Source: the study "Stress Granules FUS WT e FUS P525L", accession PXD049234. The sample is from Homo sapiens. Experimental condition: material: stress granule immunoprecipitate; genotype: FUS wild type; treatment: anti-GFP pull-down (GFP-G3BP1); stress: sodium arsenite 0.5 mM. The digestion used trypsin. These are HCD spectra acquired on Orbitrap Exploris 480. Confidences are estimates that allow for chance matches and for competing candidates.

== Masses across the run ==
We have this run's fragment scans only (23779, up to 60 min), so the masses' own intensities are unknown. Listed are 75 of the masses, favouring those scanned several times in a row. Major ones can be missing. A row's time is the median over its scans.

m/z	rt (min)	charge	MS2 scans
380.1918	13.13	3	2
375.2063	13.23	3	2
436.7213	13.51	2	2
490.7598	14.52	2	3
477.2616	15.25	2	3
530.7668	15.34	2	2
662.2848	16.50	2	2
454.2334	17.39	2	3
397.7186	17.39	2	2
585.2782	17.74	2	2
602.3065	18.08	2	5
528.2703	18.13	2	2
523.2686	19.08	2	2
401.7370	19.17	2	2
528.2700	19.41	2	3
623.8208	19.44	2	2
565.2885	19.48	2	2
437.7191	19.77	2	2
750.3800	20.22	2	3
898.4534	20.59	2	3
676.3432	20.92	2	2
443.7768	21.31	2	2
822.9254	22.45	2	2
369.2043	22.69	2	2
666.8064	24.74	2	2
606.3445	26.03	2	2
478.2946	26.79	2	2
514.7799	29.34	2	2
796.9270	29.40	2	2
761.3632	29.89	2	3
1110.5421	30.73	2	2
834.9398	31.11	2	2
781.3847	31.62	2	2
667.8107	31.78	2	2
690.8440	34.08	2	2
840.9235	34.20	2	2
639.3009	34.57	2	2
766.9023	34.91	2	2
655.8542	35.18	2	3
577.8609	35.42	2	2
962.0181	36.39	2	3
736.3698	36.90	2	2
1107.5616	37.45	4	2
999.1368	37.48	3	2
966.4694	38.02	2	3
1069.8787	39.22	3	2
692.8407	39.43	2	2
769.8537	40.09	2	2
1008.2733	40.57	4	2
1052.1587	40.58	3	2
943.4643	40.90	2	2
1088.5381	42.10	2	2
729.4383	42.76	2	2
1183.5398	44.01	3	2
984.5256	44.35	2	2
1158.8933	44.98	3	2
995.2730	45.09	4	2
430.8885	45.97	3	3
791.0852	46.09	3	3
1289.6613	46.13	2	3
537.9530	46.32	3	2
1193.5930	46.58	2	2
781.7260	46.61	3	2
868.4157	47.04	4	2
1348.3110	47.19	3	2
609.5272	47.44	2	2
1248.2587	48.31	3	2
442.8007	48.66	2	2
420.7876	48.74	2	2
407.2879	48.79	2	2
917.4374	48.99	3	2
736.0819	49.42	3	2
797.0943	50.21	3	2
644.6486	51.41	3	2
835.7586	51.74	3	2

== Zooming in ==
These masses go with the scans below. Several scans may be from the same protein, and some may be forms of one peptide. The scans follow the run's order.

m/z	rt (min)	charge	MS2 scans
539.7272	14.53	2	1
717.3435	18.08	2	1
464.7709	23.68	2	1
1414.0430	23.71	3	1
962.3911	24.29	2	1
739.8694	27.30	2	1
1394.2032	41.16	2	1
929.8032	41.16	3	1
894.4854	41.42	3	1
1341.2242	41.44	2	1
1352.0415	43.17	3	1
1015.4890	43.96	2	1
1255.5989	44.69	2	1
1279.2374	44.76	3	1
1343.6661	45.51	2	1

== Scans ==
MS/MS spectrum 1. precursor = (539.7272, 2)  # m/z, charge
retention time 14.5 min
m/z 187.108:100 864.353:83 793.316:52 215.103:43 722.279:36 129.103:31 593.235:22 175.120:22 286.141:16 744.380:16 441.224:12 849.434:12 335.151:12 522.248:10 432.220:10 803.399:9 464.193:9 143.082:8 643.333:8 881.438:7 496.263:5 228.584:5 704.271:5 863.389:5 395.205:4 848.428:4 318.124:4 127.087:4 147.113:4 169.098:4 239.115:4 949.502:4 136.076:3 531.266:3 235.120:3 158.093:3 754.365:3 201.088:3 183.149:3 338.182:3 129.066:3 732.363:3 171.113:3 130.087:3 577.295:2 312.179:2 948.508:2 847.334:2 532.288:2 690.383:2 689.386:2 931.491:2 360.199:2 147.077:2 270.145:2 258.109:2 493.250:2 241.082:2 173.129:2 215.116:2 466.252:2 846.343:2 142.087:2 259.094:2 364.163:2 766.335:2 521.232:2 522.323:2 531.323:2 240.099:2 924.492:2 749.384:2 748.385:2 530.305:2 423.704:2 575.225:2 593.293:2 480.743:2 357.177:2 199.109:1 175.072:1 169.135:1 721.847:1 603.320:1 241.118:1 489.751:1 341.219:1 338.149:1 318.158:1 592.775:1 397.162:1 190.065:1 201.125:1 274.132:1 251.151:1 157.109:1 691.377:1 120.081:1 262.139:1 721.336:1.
Likeliest peptide: DVAAEEEC(cam)R (near certain)
From: Zinc finger CCCH domain-containing protein 7A (ZC3H7A, Q8IWR0)
Peak identities: 187.11 -> a2 | 864.35 -> y7 | 793.32 -> y6 | 215.10 -> b2 | 722.28 -> y5 | 593.24 -> y4 | 175.12 -> y1 | 286.14 -> b3 | 335.15 -> y2 | 464.19 -> y3 | 143.08 -> int(AA) | 704.27 -> y5-H2O | 318.12 -> y2-NH3 | 158.09 -> y1-NH3 | 201.09 -> int(AE) | 171.11 -> int(VA) | 847.33 -> y7-NH3 | 241.08 -> int(EE-H2O) | 846.34 -> y7-H2O | 259.09 -> int(EE) | 575.23 -> y4-H2O | 357.18 -> b4 | 397.16 -> y6^2 | 157.11 -> y1-H2O

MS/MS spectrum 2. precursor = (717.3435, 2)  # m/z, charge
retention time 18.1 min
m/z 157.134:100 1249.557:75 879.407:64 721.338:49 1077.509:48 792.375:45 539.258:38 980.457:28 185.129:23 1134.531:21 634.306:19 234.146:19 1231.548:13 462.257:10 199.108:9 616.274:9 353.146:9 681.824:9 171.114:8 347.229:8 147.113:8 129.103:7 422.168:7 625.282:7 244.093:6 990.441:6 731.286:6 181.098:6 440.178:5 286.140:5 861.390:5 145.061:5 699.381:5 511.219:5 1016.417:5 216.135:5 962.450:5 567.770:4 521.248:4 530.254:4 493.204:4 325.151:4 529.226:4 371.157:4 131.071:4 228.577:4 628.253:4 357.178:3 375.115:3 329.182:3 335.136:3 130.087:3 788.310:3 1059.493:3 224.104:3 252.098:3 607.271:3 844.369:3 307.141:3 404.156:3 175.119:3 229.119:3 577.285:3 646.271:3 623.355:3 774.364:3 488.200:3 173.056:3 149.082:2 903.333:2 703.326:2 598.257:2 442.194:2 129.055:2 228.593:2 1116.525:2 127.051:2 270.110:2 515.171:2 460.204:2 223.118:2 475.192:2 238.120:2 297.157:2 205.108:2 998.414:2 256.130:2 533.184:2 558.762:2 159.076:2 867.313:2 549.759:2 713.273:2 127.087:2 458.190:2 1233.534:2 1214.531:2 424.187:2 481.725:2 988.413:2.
Likeliest peptide: unassigned
Part of the spectrum fits: AINGPTSASGDDISK, 2+, precursor 716.85. Ions: 147.11 -> y1 | 185.13 -> b2 | 234.15 -> y2 | 347.23 -> y3 | 462.26 -> y4 | 577.29 -> y5 | 634.31 -> y6 | 721.34 -> y7 | 792.38 -> y8 | 879.41 -> y9 | 980.46 -> y10 | 1077.51 -> y11 | 1134.53 -> y12

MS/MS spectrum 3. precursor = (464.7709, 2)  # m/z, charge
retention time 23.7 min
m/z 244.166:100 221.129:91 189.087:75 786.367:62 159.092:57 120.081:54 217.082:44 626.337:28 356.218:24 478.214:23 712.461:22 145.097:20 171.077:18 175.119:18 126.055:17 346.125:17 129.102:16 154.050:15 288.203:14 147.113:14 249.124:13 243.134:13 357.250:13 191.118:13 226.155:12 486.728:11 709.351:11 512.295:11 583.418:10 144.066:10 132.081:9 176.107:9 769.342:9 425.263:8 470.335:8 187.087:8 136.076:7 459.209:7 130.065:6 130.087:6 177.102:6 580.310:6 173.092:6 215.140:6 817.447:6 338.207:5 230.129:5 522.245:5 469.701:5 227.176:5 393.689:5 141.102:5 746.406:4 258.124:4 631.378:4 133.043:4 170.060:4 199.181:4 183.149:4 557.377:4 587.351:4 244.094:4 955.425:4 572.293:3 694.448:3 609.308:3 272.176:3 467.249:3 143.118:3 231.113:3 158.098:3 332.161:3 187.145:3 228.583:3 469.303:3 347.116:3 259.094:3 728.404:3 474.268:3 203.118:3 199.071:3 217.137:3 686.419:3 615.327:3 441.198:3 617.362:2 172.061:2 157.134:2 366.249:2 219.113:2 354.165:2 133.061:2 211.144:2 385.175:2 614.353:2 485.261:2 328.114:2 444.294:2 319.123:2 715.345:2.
Likeliest peptide: SEEILIPK (near certain)
From: Zinc finger CCCH domain-containing protein 7A (ZC3H7A, Q8IWR0)
Peak identities: 244.17 -> y2 | 189.09 -> a2 | 217.08 -> b2 | 356.22 -> int(EIL) | 712.46 -> y6 | 346.13 -> b3 | 129.10 -> y1-H2O | 147.11 -> y1 | 357.25 -> y3 | 226.16 -> y2-H2O | 583.42 -> y5 | 470.34 -> y4 | 459.21 -> b4 | 130.09 -> y1-NH3 | 338.21 -> int(EIL-H2O) | 572.29 -> b5 | 694.45 -> y6-H2O | 469.30 -> int(EILI) | 199.07 -> b2-H2O | 441.20 -> b4-H2O | 485.26 -> int(EEIL) | 328.11 -> b3-H2O
Looks chimeric with: TFTAWC(cam)NSHLR, 3+, precursor 464.89. Ions: 175.12 -> y1 | 249.12 -> b2 | 288.20 -> y2 | 425.26 -> y3 | 512.30 -> y4 | 626.34 -> y5 | 786.37 -> y6

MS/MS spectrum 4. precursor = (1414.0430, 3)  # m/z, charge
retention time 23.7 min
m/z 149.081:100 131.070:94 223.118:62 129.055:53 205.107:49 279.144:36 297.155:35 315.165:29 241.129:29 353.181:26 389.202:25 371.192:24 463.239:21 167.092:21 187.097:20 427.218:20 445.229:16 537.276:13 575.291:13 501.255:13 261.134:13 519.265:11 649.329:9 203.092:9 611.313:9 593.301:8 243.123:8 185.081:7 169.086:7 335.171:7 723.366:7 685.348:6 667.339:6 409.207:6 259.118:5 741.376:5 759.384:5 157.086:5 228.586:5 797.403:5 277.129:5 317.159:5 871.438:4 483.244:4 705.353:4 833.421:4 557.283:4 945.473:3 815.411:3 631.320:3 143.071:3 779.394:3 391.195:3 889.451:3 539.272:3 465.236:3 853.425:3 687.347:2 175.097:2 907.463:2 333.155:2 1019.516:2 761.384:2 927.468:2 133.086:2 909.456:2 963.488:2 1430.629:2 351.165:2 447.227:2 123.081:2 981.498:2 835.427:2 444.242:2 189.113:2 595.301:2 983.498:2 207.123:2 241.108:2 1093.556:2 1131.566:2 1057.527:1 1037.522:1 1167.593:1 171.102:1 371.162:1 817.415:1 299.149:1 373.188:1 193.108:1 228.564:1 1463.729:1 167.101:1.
Likeliest peptide: no peptide assigned

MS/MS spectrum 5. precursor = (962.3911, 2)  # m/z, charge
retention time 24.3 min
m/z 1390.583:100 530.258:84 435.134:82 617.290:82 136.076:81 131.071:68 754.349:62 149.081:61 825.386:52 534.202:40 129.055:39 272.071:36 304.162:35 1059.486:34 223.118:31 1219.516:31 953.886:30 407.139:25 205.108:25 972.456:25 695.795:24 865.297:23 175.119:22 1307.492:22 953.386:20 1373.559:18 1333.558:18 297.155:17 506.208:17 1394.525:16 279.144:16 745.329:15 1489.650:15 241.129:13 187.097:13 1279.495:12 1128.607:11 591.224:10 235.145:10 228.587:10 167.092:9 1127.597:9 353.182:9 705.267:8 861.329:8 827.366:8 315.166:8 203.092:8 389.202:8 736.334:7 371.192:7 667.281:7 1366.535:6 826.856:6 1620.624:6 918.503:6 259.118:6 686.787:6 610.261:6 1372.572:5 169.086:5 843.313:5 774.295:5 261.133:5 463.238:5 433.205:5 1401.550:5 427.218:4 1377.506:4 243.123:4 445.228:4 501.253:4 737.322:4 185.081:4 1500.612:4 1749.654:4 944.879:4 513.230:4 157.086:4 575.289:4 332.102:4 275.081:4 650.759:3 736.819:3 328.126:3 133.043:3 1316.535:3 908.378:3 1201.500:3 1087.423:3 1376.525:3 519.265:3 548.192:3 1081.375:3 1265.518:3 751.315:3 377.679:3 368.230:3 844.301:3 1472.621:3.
Likeliest peptide: C(cam)Q(-nh3)YVGNC(cam)SFAHSPEER (very likely)
From: Zinc finger CCCH domain-containing protein 7A (ZC3H7A, Q8IWR0) (or a close relative)
Peak identities: 1390.58 -> y12 | 530.26 -> y4 | 435.13 -> b3 | 617.29 -> y5 | 136.08 -> immonium Y | 754.35 -> y6 | 825.39 -> y7 | 534.20 -> b4 | 272.07 -> b2 | 304.16 -> y2 | 1059.49 -> y9 | 1219.52 -> y10 | 953.89 -> parent-NH3^2 | 407.14 -> a3 | 972.46 -> y8 | 695.80 -> y12^2 | 865.30 -> b7 | 175.12 -> y1 | 1307.49 -> b11 | 953.39 -> parent-H2O^2 | 1373.56 -> y12-NH3 | 1333.56 -> y11 | 506.21 -> a4 | 1394.53 -> b12 | 745.33 -> y13^2 | 1489.65 -> y13 | 1279.50 -> a11 | 591.22 -> b5 | 705.27 -> b6 | 736.33 -> y6-H2O | 667.28 -> y11^2 | 1366.54 -> a12 | 826.86 -> y14^2 | 1620.62 -> b14 | 686.79 -> y12-H2O^2 | 610.26 -> y10^2 | 1372.57 -> y12-H2O | 433.21 -> y3 | 1377.51 -> b12-NH3 | 737.32 -> y6-NH3 | 1749.65 -> b15 | 513.23 -> y4-NH3 | 332.10 -> int(GNC(cam)) | 275.08 -> int(NC(cam)) | 736.82 -> y13-NH3^2 | 133.04 -> a1 | 1316.54 -> y11-NH3 | 1201.50 -> y10-H2O | 1376.53 -> b12-H2O | 1472.62 -> y13-NH3

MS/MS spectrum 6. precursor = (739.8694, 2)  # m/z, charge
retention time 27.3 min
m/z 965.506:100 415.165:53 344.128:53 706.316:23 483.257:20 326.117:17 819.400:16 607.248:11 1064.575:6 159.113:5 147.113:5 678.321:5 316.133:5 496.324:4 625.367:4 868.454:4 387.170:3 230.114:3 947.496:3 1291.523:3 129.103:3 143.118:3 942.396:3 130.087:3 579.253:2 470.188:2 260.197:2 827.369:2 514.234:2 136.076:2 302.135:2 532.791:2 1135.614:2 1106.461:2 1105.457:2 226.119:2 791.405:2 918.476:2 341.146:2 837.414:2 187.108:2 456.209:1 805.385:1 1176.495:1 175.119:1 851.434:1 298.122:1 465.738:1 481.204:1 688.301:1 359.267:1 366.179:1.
Likeliest peptide: C(pyrocam)SLAVPQDEHVIK (likely)
From: Zinc finger CCCH domain-containing protein 7A (ZC3H7A, Q8IWR0), if the peptide is right
Peak identities: 965.51 -> y8 | 415.17 -> b4 | 344.13 -> b3 | 706.32 -> int(PQDEHV) | 483.26 -> y8^2 | 326.12 -> b3-H2O | 607.25 -> int(PQDEH) | 1064.58 -> y9 | 147.11 -> y1 | 316.13 -> a3 | 496.32 -> y4 | 625.37 -> y5 | 868.45 -> y7 | 387.17 -> a4 | 947.50 -> y8-H2O | 129.10 -> y1-H2O | 130.09 -> y1-NH3 | 470.19 -> int(PQDE) | 260.20 -> y2 | 514.23 -> b5 | 532.79 -> y9^2 | 1135.61 -> y10 | 226.12 -> int(PQ) | 341.15 -> int(PQD) | 851.43 -> y7-NH3 | 481.20 -> int(DEHV) | 359.27 -> y3 | 366.18 -> int(EHV)

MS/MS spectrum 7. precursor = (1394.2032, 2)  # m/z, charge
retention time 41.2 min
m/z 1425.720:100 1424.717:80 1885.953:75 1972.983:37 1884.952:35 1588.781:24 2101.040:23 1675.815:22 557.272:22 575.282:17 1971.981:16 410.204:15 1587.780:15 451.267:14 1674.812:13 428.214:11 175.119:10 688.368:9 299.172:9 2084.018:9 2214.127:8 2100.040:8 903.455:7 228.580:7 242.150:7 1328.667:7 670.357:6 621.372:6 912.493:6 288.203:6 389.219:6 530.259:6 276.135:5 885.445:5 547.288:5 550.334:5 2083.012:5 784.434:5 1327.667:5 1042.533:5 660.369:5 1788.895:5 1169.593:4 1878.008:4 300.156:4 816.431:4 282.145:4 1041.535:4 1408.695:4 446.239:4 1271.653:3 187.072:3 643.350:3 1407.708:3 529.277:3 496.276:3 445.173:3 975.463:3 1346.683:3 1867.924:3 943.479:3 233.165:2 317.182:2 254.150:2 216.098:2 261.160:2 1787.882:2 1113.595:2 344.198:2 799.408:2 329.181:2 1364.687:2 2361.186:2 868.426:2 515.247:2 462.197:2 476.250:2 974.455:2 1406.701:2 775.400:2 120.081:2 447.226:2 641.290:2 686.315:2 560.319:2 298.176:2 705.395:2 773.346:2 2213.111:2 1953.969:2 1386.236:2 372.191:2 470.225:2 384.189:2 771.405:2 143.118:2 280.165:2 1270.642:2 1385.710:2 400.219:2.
Likeliest peptide: EGLQFIQSPLSYPGTQEQYAVYLR (near certain)
From: Zinc finger CCCH domain-containing protein 7A (ZC3H7A, Q8IWR0)
Peak identities: 1425.72 -> y12 iso1 | 1424.72 -> y12 | 1885.95 -> y16 iso1 | 1972.98 -> y17 iso1 | 1884.95 -> y16 | 1588.78 -> y13 iso1 | 1675.82 -> y14 iso1 | 557.27 -> b5-H2O | 575.28 -> b5 | 1971.98 -> y17 | 410.20 -> b4-H2O | 1587.78 -> y13 | 451.27 -> y3 | 1674.81 -> y14 | 428.21 -> b4 | 175.12 -> y1 | 688.37 -> b6 | 299.17 -> int(GLQ) | 2084.02 -> y18-NH3 iso1 | 2100.04 -> y18 | 903.46 -> b8 | 242.15 -> int(LQ) | 1328.67 -> y11 iso1 | 670.36 -> b6-H2O | 621.37 -> y5 | 912.49 -> y7 | 288.20 -> y2 | 389.22 -> int(LQF) | 276.14 -> int(QF) | 885.45 -> b8-H2O | 547.29 -> a5 | 550.33 -> y4 | 2083.01 -> y18-NH3 | 784.43 -> y6 | 1327.67 -> y11 | 1042.53 -> y8 iso1 | 660.37 -> a6 | 1788.90 -> y15 iso1 | 1169.59 -> y9 | 300.16 -> b3 | 816.43 -> b7 | 282.15 -> b3-H2O | 1041.54 -> y8 | 446.24 -> int(GLQF) | 187.07 -> b2 | 1407.71 -> y12-H2O iso1 | 1867.92 -> y16-NH3 | 233.17 -> int(FI-CO) | 216.10 -> int(QS) | 261.16 -> int(FI) | 1787.88 -> y15 | 1113.60 -> b10 | 329.18 -> int(IQS) | 476.25 -> int(FIQS) | 1406.70 -> y12-H2O | 120.08 -> immonium F | 641.29 -> int(PGTQEQ) | 298.18 -> int(SPL) | 2213.11 -> y19 | 1953.97 -> y17-H2O | 384.19 -> int(PGTQ) | 280.17 -> int(SPL-H2O) | 1270.64 -> y10 | 400.22 -> a4

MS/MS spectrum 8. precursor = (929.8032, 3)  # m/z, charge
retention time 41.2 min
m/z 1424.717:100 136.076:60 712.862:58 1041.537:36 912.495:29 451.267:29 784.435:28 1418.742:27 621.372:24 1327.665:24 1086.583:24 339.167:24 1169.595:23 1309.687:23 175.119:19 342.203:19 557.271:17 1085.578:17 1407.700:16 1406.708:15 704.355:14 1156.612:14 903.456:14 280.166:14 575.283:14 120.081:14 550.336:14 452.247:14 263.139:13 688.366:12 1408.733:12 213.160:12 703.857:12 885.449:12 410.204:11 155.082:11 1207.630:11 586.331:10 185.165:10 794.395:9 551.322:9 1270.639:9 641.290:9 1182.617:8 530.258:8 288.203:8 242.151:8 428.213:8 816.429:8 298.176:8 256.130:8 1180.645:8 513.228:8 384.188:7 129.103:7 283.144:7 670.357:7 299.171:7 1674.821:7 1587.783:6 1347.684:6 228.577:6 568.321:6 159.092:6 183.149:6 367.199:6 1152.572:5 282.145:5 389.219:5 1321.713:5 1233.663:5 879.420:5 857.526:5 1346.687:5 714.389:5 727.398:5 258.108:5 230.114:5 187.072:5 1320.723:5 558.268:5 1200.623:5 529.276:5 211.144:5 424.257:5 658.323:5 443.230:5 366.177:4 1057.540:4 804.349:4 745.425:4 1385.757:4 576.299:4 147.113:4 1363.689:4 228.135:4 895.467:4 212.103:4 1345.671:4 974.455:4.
The same neutral mass as scan 7, in a different charge state and at about the same time. Shared peaks include that scan's y7, y8, y9, y10, y11, y12, y13 and y14.
Likeliest peptide: EGLQFIQSPLSYPGTQEQYAVYLR (near certain)
From: Zinc finger CCCH domain-containing protein 7A (ZC3H7A, Q8IWR0)
Peak identities: 1424.72 -> y12 | 136.08 -> immonium Y | 712.86 -> y12^2 | 1041.54 -> y8 | 912.50 -> y7 | 451.27 -> y3 | 784.44 -> y6 | 621.37 -> y5 | 1327.67 -> y11 | 1169.60 -> y9 | 175.12 -> y1 | 557.27 -> b5-H2O | 1407.70 -> y12-NH3 | 1406.71 -> y12-H2O | 704.36 -> y12-NH3^2 | 903.46 -> b8 | 280.17 -> int(SPL-H2O) | 575.28 -> b5 | 120.08 -> immonium F | 550.34 -> y4 | 263.14 -> int(VY) | 688.37 -> b6 | 703.86 -> y12-H2O^2 | 885.45 -> b8-H2O | 410.20 -> b4-H2O | 155.08 -> int(PG) | 794.40 -> y13^2 | 1270.64 -> y10 | 641.29 -> int(PGTQEQ) | 1182.62 -> b11-H2O | 288.20 -> y2 | 242.15 -> int(LQ) | 428.21 -> b4 | 816.43 -> b7 | 298.18 -> int(SPL) | 256.13 -> int(PGT) | 513.23 -> int(PGTQE) | 384.19 -> int(PGTQ) | 670.36 -> b6-H2O | 299.17 -> int(GLQ) | 1674.82 -> y14 | 1587.78 -> y13 | 183.15 -> int(PL-CO) | 1152.57 -> y9-NH3 | 282.15 -> b3-H2O | 389.22 -> int(LQF) | 258.11 -> int(QE) | 230.11 -> int(TQ) | 187.07 -> b2 | 1200.62 -> b11 | 211.14 -> int(PL) | 576.30 -> y9-H2O^2 | 1363.69 -> b12 | 895.47 -> y7-NH3 | 212.10 -> int(TQ-H2O) | 1345.67 -> b12-H2O

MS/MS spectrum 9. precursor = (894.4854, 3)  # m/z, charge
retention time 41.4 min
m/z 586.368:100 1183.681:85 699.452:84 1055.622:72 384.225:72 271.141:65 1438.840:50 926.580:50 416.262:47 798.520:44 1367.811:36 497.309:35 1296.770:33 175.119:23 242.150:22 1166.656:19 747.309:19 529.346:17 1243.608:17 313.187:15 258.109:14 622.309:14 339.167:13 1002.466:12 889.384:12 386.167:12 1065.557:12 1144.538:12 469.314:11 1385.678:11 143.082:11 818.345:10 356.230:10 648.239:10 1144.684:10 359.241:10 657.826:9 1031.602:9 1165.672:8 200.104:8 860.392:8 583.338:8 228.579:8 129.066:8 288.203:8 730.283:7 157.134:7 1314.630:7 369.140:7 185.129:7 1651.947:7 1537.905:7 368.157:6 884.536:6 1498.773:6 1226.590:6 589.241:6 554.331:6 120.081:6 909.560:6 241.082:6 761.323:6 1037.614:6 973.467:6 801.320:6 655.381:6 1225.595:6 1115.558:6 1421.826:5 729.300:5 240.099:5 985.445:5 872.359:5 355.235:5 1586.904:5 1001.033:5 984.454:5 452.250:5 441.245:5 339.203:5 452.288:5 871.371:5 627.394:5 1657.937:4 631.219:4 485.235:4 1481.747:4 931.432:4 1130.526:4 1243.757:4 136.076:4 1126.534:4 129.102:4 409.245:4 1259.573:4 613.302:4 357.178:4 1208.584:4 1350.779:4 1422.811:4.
Likeliest peptide: AAQLIGTC(cam)SQNVAAIQEQVLGLGALR (near certain)
From: Hsp70-binding protein 1 (HSPBP1, Q9NZL4)
Peak identities: 586.37 -> y6 | 1183.68 -> y11 | 699.45 -> y7 | 1055.62 -> y10 | 384.23 -> b4 | 271.14 -> b3 | 1438.84 -> y14 | 926.58 -> y9 | 416.26 -> y4 | 798.52 -> y8 | 1367.81 -> y13 | 497.31 -> b5 | 1296.77 -> y12 | 175.12 -> y1 | 242.15 -> int(QL) | 1166.66 -> y11-NH3 | 529.35 -> y5 | 1243.61 -> b12 | 258.11 -> int(QE) | 339.17 -> int(EQV-H2O) | 386.17 -> int(QEQ) | 1144.54 -> b11 | 469.31 -> a5 | 1385.68 -> b14 | 143.08 -> b2 | 356.23 -> a4 | 359.24 -> y3 | 1165.67 -> y11-H2O | 583.34 -> y11-H2O^2 | 129.07 -> int(GA) | 288.20 -> y2 | 157.13 -> int(AI-CO) | 185.13 -> int(AI) | 1651.95 -> y16 | 1537.91 -> y15 | 368.16 -> int(QEQ-H2O) | 1498.77 -> b15 | 1226.59 -> b12-NH3 | 554.33 -> b6 | 909.56 -> y9-NH3 | 1037.61 -> y10-H2O | 655.38 -> b7 | 1225.60 -> b12-H2O | 240.10 -> int(QE-H2O) | 355.24 -> int(QLI) | 485.24 -> int(QEQV) | 1481.75 -> b15-NH3 | 1126.53 -> b11-H2O | 357.18 -> int(EQV) | 1350.78 -> y13-NH3
Looks chimeric with: QALQLAAC(cam)GLAGGSAAVLFSAVAVGKPR, 3+, precursor 895.16. Ions: 200.10 -> b2 | 313.19 -> b3 | 441.25 -> b4 | 627.39 -> y6 | 884.54 -> y9 | 1031.60 -> y10 | 1144.68 -> y11 | 1243.76 -> y12 | 1586.90 -> y17 | 1657.94 -> y18

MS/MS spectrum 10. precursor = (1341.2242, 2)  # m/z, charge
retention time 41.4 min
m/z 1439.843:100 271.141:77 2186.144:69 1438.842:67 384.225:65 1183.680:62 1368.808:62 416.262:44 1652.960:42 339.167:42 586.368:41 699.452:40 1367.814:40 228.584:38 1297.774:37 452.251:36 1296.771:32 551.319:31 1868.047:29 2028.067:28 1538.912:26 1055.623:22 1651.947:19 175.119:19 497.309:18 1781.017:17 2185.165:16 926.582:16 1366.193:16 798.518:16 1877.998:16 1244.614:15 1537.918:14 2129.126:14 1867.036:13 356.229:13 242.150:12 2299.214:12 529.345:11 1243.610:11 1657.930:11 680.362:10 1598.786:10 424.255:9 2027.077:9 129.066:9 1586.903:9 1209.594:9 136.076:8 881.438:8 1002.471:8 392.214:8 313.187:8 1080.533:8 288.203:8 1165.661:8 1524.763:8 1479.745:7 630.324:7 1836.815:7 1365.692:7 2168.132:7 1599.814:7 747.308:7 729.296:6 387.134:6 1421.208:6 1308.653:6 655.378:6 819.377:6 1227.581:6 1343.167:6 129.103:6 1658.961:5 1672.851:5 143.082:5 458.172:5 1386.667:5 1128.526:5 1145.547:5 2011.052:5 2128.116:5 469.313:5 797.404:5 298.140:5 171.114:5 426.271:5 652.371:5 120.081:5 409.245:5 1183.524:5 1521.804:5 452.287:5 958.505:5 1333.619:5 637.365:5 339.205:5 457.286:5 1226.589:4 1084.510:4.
The same neutral mass as scan 9, in a different charge state and at about the same time. The peaks in common include that scan's y9, y10, y11, y12, y13, y14, y15 and y16.
Likeliest peptide: AAQLIGTC(cam)SQNVAAIQEQVLGLGALR (near certain)
From: Hsp70-binding protein 1 (HSPBP1, Q9NZL4)
Peak identities: 1439.84 -> y14 iso1 | 271.14 -> b3 | 1438.84 -> y14 | 384.23 -> b4 | 1183.68 -> y11 | 1368.81 -> y13 iso1 | 416.26 -> y4 | 586.37 -> y6 | 699.45 -> y7 | 1367.81 -> y13 | 1297.77 -> y12 iso1 | 1296.77 -> y12 | 1538.91 -> y15 iso1 | 1055.62 -> y10 | 1651.95 -> y16 | 175.12 -> y1 | 497.31 -> b5 | 926.58 -> y9 | 798.52 -> y8 | 1244.61 -> b12 iso1 | 1537.92 -> y15 | 1867.04 -> y18 | 356.23 -> a4 | 242.15 -> int(QL) | 529.35 -> y5 | 1243.61 -> b12 | 2027.08 -> y19 | 129.07 -> int(GA) | 313.19 -> int(AQL) | 288.20 -> y2 | 1165.66 -> y11-H2O | 2168.13 -> y21-NH3 | 655.38 -> b7 | 143.08 -> b2 | 2128.12 -> y20 | 469.31 -> a5 | 797.40 -> b8-H2O | 171.11 -> int(IG) | 426.27 -> int(AQLI) | 637.37 -> b7-H2O | 1226.59 -> b12-NH3

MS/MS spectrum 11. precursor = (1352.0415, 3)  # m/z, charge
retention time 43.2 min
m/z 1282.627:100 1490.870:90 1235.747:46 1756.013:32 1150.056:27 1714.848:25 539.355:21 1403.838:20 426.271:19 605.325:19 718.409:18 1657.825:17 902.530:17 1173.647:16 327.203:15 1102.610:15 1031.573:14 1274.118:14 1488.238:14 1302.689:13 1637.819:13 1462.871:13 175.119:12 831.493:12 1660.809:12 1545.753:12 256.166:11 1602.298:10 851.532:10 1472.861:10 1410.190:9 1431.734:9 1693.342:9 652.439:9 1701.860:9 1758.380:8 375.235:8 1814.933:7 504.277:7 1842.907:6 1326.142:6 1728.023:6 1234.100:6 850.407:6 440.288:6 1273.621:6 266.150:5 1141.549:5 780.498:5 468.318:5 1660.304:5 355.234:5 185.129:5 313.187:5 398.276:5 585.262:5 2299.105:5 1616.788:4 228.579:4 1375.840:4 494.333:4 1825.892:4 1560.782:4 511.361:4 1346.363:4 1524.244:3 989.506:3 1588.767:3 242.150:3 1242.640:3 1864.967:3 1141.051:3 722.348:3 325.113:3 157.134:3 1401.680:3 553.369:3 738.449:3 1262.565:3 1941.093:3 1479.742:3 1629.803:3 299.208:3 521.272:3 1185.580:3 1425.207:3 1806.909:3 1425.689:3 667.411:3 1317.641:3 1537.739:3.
Likeliest peptide: ALAAVLLQALDRPASPPAPSGSQQGPEEEAAEALLTETVR (near certain)
From: Neurosecretory protein VGF (VGF, O15240)
Peak identities: 1282.63 -> y25^2 | 1490.87 -> b15 | 1235.75 -> b12 | 1756.01 -> b18 | 1150.06 -> y22^2 | 1714.85 -> y16 | 539.36 -> b6 | 1403.84 -> b14 | 426.27 -> b5 | 605.33 -> y5 | 718.41 -> y6 | 1657.83 -> y15 | 902.53 -> y8 | 1173.65 -> y11 | 327.20 -> b4 | 1102.61 -> y10 | 1031.57 -> y9 | 1274.12 -> y25-NH3^2 | 1488.24 -> y29^2 | 1302.69 -> y12 | 1637.82 -> y32^2 | 1462.87 -> a15 | 175.12 -> y1 | 831.49 -> y7 | 1545.75 -> y30^2 | 256.17 -> b3 | 1602.30 -> y31^2 | 851.53 -> b9 | 1472.86 -> b15-H2O | 1410.19 -> y28^2 | 1431.73 -> y13 | 1693.34 -> y33-NH3^2 | 652.44 -> b7 | 1758.38 -> y34^2 | 375.24 -> y3 | 1814.93 -> y35^2 | 504.28 -> y4 | 1842.91 -> y17 | 1326.14 -> y26^2 | 1728.02 -> a18 | 1234.10 -> y24^2 | 1273.62 -> y25-H2O^2 | 266.15 -> int(PPA) | 1141.55 -> y22-NH3^2 | 780.50 -> b8 | 355.23 -> int(LLQ) | 185.13 -> b2 | 313.19 -> int(LQA) | 398.28 -> a5 | 585.26 -> int(PSGSQQ) | 2299.11 -> y22 | 1375.84 -> a14 | 1825.89 -> y17-NH3 | 1560.78 -> y14 | 511.36 -> a6 | 1346.36 -> parent-NH3^3 | 242.15 -> int(LQ) | 1141.05 -> y22-H2O^2 | 157.13 -> a2 | 1401.68 -> y28-NH3^2 | 299.21 -> a4 | 521.27 -> int(PASPPA) | 1185.58 -> y23^2 | 1317.64 -> y26-NH3^2

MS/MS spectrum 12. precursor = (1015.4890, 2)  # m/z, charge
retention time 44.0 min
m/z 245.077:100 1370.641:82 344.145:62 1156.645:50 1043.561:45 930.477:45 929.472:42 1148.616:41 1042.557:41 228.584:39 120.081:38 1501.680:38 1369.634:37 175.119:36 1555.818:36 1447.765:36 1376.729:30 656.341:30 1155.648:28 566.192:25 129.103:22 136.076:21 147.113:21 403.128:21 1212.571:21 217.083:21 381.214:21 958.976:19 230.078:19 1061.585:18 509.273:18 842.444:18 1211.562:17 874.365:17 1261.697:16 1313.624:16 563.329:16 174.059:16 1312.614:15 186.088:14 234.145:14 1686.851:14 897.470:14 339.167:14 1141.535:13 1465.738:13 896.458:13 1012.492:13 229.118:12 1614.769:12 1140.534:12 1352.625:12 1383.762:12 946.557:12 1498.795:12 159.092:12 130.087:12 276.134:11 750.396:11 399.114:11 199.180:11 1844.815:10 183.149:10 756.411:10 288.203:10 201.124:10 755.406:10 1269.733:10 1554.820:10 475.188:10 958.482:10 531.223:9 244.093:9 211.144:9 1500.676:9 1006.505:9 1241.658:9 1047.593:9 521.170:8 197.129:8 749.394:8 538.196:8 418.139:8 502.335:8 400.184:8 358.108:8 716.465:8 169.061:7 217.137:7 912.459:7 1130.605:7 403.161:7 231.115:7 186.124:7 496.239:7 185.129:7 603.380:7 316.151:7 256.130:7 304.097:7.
Likeliest peptide: DEVMGDN(deam)LLLSSVFQFSK (long shot)
From: Centrosomal protein of 170 kDa (CEP170, Q5SW79) (or a close relative), if the peptide is right
Peak identities: 245.08 -> b2 | 344.15 -> b3 | 1043.56 -> y9 iso1 | 930.48 -> y8 iso1 | 929.47 -> y8 | 1042.56 -> y9 | 120.08 -> immonium F | 1555.82 -> y14 | 656.34 -> y5 | 1155.65 -> y10 | 129.10 -> y1-H2O | 147.11 -> y1 | 217.08 -> a2 | 381.21 -> y3 | 509.27 -> y4 | 842.44 -> y7 | 234.15 -> y2 | 1686.85 -> y15 | 1383.76 -> y12 | 1498.80 -> y13 | 130.09 -> y1-NH3 | 755.41 -> y6 | 475.19 -> b4 | 1006.51 -> parent-H2O^2 | 912.46 -> y8-NH3 | 316.15 -> a3 | 304.10 -> int(MGD)

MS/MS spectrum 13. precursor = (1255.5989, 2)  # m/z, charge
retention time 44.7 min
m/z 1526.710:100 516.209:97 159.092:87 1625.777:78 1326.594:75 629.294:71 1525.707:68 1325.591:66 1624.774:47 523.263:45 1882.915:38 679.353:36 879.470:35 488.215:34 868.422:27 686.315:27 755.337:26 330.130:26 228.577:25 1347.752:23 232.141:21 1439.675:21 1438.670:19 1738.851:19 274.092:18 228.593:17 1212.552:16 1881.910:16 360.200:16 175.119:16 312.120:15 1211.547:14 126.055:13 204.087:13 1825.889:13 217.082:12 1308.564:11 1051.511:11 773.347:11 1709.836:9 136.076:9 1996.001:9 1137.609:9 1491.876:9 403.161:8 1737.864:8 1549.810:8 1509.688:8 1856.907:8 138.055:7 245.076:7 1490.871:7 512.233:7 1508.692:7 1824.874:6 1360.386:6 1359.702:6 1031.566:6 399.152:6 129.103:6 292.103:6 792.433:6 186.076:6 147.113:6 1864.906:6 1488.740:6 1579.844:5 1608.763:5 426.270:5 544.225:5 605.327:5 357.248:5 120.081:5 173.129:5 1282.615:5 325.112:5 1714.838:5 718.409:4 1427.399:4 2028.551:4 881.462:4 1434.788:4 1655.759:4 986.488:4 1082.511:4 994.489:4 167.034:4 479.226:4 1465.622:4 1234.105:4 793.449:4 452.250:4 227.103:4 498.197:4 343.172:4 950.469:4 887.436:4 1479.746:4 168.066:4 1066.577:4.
Likeliest peptide: (ac)-ATDWLGSIVSINC(cam)GDSLGVYQGR (near certain)
From: Enhancer of mRNA-decapping protein 3 (EDC3, Q96F86)
Peak identities: 1526.71 -> y14 iso1 | 516.21 -> b4 | 159.09 -> immonium W | 1625.78 -> y15 iso1 | 1326.59 -> y12 iso1 | 629.29 -> b5 | 1525.71 -> y14 | 1325.59 -> y12 | 1624.77 -> y15 | 523.26 -> y4 | 679.35 -> y6 | 879.47 -> y8 | 488.22 -> a4 | 868.42 -> b8-H2O | 686.32 -> b6 | 755.34 -> b7-H2O | 330.13 -> b3 | 232.14 -> y2 | 1439.68 -> y13 iso1 | 1438.67 -> y13 | 1212.55 -> y11 iso1 | 1881.91 -> y18 | 360.20 -> y3 | 175.12 -> y1 | 312.12 -> b3-H2O | 1211.55 -> y11 | 217.08 -> int(TD) | 1308.56 -> y12-NH3 | 1051.51 -> y10 | 773.35 -> b7 | 136.08 -> immonium Y | 403.16 -> int(TDW) | 1737.86 -> y16 | 1509.69 -> y14-NH3 iso1 | 1508.69 -> y14-NH3 | 792.43 -> y7 | 994.49 -> y9 | 498.20 -> b4-H2O | 343.17 -> y3-NH3

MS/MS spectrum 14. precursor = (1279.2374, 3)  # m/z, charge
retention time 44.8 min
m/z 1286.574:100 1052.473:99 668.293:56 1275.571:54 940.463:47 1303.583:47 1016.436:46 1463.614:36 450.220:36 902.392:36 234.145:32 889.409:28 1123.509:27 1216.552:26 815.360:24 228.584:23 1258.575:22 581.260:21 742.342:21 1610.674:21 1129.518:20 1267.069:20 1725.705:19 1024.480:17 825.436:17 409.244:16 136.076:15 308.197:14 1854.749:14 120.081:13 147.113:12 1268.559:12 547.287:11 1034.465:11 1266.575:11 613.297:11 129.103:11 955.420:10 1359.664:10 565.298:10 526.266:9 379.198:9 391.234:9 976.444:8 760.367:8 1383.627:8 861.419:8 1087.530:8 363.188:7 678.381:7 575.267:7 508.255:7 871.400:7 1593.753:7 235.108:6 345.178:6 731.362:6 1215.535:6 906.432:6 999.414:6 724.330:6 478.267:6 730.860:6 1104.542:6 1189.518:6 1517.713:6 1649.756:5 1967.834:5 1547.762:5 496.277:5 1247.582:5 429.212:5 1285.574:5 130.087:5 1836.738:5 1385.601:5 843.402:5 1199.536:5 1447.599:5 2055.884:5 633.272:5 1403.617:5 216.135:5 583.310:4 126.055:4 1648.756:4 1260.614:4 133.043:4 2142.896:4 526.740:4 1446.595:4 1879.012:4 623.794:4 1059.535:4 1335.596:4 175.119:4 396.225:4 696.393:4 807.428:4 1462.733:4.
Likeliest peptide: YAPPPSFSEFYPPLTSSLEDFC(cam)SSLNSFSMSESK (very likely) or YAPPPSFESFYPPLTSSLEDFC(cam)SSLNSFSMSESK (long shot)
The order of two neighbouring residues is in doubt.
From: Zinc finger CCCH domain-containing protein 7A (ZC3H7A, Q8IWR0)
Peak identities under the best match: 1286.57 -> b11 | 668.29 -> y6 | 1275.57 -> y23^2 | 1303.58 -> y12 | 1016.44 -> y9 | 1463.61 -> y13 | 450.22 -> y4 | 902.39 -> y8 | 234.15 -> y2 | 1123.51 -> b10 | 1216.55 -> y11 | 815.36 -> y7 | 1258.58 -> a11 | 581.26 -> y5 | 1610.67 -> y14 | 1129.52 -> y10 | 1267.07 -> y23-NH3^2 | 1725.71 -> y15 | 409.24 -> int(PPLT) | 136.08 -> immonium Y | 308.20 -> int(PPL) | 1854.75 -> y16 | 120.08 -> immonium F | 147.11 -> y1 | 1268.56 -> b11-H2O | 1266.58 -> y23-H2O^2 | 613.30 -> b6 | 129.10 -> y1-H2O | 526.27 -> b5 | 379.20 -> int(PPPS) | 976.44 -> b9 | 760.37 -> b7 | 1383.63 -> b12 | 363.19 -> y3 | 508.26 -> b5-H2O | 1593.75 -> b14 | 235.11 -> b2 | 345.18 -> y3-H2O | 999.41 -> y9-NH3 | 1967.83 -> y17 | 496.28 -> int(PPLTS) | 429.21 -> b4 | 1285.57 -> y12-H2O | 130.09 -> y1-NH3 | 1836.74 -> y16-H2O | 1199.54 -> y11-NH3 | 1447.60 -> y13-NH3 iso1 | 216.14 -> y2-H2O | 583.31 -> int(PPLTSS) | 133.04 -> immonium C(cam) | 1446.60 -> y13-NH3

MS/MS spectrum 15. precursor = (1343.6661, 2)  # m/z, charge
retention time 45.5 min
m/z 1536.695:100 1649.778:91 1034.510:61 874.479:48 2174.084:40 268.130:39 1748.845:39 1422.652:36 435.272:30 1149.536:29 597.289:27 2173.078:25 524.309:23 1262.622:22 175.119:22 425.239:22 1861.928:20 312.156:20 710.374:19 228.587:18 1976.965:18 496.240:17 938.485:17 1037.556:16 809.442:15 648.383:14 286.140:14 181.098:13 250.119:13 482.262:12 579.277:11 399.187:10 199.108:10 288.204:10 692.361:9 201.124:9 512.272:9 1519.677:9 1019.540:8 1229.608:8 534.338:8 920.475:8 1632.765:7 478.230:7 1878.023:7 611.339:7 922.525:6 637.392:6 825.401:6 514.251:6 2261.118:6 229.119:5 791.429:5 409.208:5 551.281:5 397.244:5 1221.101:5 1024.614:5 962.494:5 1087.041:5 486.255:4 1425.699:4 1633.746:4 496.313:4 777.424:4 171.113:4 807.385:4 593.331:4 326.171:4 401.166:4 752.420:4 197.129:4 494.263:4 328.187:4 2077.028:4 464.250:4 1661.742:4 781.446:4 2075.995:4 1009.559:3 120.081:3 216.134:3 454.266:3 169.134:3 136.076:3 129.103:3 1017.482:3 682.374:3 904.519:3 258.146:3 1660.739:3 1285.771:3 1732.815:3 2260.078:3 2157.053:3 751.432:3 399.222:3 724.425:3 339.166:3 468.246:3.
Likeliest peptide: DLPTSPVDLVINC(cam)LDC(cam)PENVFLR (near certain)
From: Enhancer of mRNA-decapping protein 3 (EDC3, Q96F86)
Peak identities: 1536.70 -> y12 | 1649.78 -> y13 | 1034.51 -> y8 | 874.48 -> y7 | 2174.08 -> y18 iso1 | 268.13 -> int(PTS-H2O) | 1748.85 -> y14 | 1422.65 -> y11 | 435.27 -> y3 | 1149.54 -> y9 | 597.29 -> int(PTSPVD) | 2173.08 -> y18 | 524.31 -> int(PVDLV) | 1262.62 -> y10 | 175.12 -> y1 | 425.24 -> int(PVDL) | 1861.93 -> y15 | 312.16 -> int(PVD) | 710.37 -> b7 | 1976.97 -> y16 | 496.24 -> b5-H2O | 938.49 -> b9 | 1037.56 -> b10 | 648.38 -> y5 | 286.14 -> int(PTS) | 181.10 -> int(PT-H2O) | 482.26 -> int(PTSPV) | 399.19 -> int(SPVD) | 199.11 -> int(PT) | 288.20 -> y2 | 692.36 -> b7-H2O | 201.12 -> a2 | 1519.68 -> y12-NH3 | 1019.54 -> b10-H2O | 1229.61 -> y21^2 | 534.34 -> y4 | 920.48 -> b9-H2O | 1632.77 -> y13-NH3 | 637.39 -> int(PVDLVI) | 825.40 -> b8 | 514.25 -> b5 | 229.12 -> b2 | 409.21 -> b4-H2O | 1221.10 -> y21-NH3^2 | 1087.04 -> y18^2 | 486.26 -> a5 | 777.42 -> y6 | 171.11 -> int(PT-CO) | 807.39 -> b8-H2O | 326.17 -> b3 | 197.13 -> int(PV) | 328.19 -> int(VDL) | 1009.56 -> a10 | 120.08 -> immonium F | 169.13 -> int(PV-CO) | 1017.48 -> y8-NH3 | 682.37 -> a7 | 399.22 -> int(LPTS)

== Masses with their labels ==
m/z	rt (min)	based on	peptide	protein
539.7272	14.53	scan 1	DVAAEEEC(cam)R	ZC3H7A
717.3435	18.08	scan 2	unassigned	-
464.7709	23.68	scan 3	SEEILIPK	ZC3H7A
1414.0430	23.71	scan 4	unassigned	-
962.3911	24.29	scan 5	C(cam)Q(-nh3)YVGNC(cam)SFAHSPEER	ZC3H7A (or a close relative)
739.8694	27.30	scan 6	C(pyrocam)SLAVPQDEHVIK (uncertain)	ZC3H7A, if the peptide is right
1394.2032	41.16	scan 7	EGLQFIQSPLSYPGTQEQYAVYLR	ZC3H7A
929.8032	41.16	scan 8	EGLQFIQSPLSYPGTQEQYAVYLR	ZC3H7A
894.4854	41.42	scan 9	AAQLIGTC(cam)SQNVAAIQEQVLGLGALR	HSPBP1
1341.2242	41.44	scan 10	AAQLIGTC(cam)SQNVAAIQEQVLGLGALR	HSPBP1
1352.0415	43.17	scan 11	ALAAVLLQALDRPASPPAPSGSQQGPEEEAAEALLTETVR	VGF
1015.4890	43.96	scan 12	DEVMGDN(deam)LLLSSVFQFSK (only a guess)	CEP170 (or a close relative), if the peptide is right
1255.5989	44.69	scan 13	(ac)-ATDWLGSIVSINC(cam)GDSLGVYQGR	EDC3
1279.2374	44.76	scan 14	YAPPPSFSEFYPPLTSSLEDFC(cam)SSLNSFSMSESK	ZC3H7A
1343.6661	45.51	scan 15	DLPTSPVDLVINC(cam)LDC(cam)PENVFLR	EDC3

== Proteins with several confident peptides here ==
- Scans 1, 3, 5, 7, 8 and 14: 5 peptides of Zinc finger CCCH domain-containing protein 7A (ZC3H7A, Q8IWR0). These scans cover residues 17-40, 78-85, 335-368, 508-516 and 784-799 of its 971 residues. 1 of the peptides could also come from a close relative. Scan 6 may belong here too.
- Scans 13 and 15: 2 peptides of Enhancer of mRNA-decapping protein 3 (EDC3, Q96F86). These scans cover residues 2-24 and 398-420 of its 508 residues.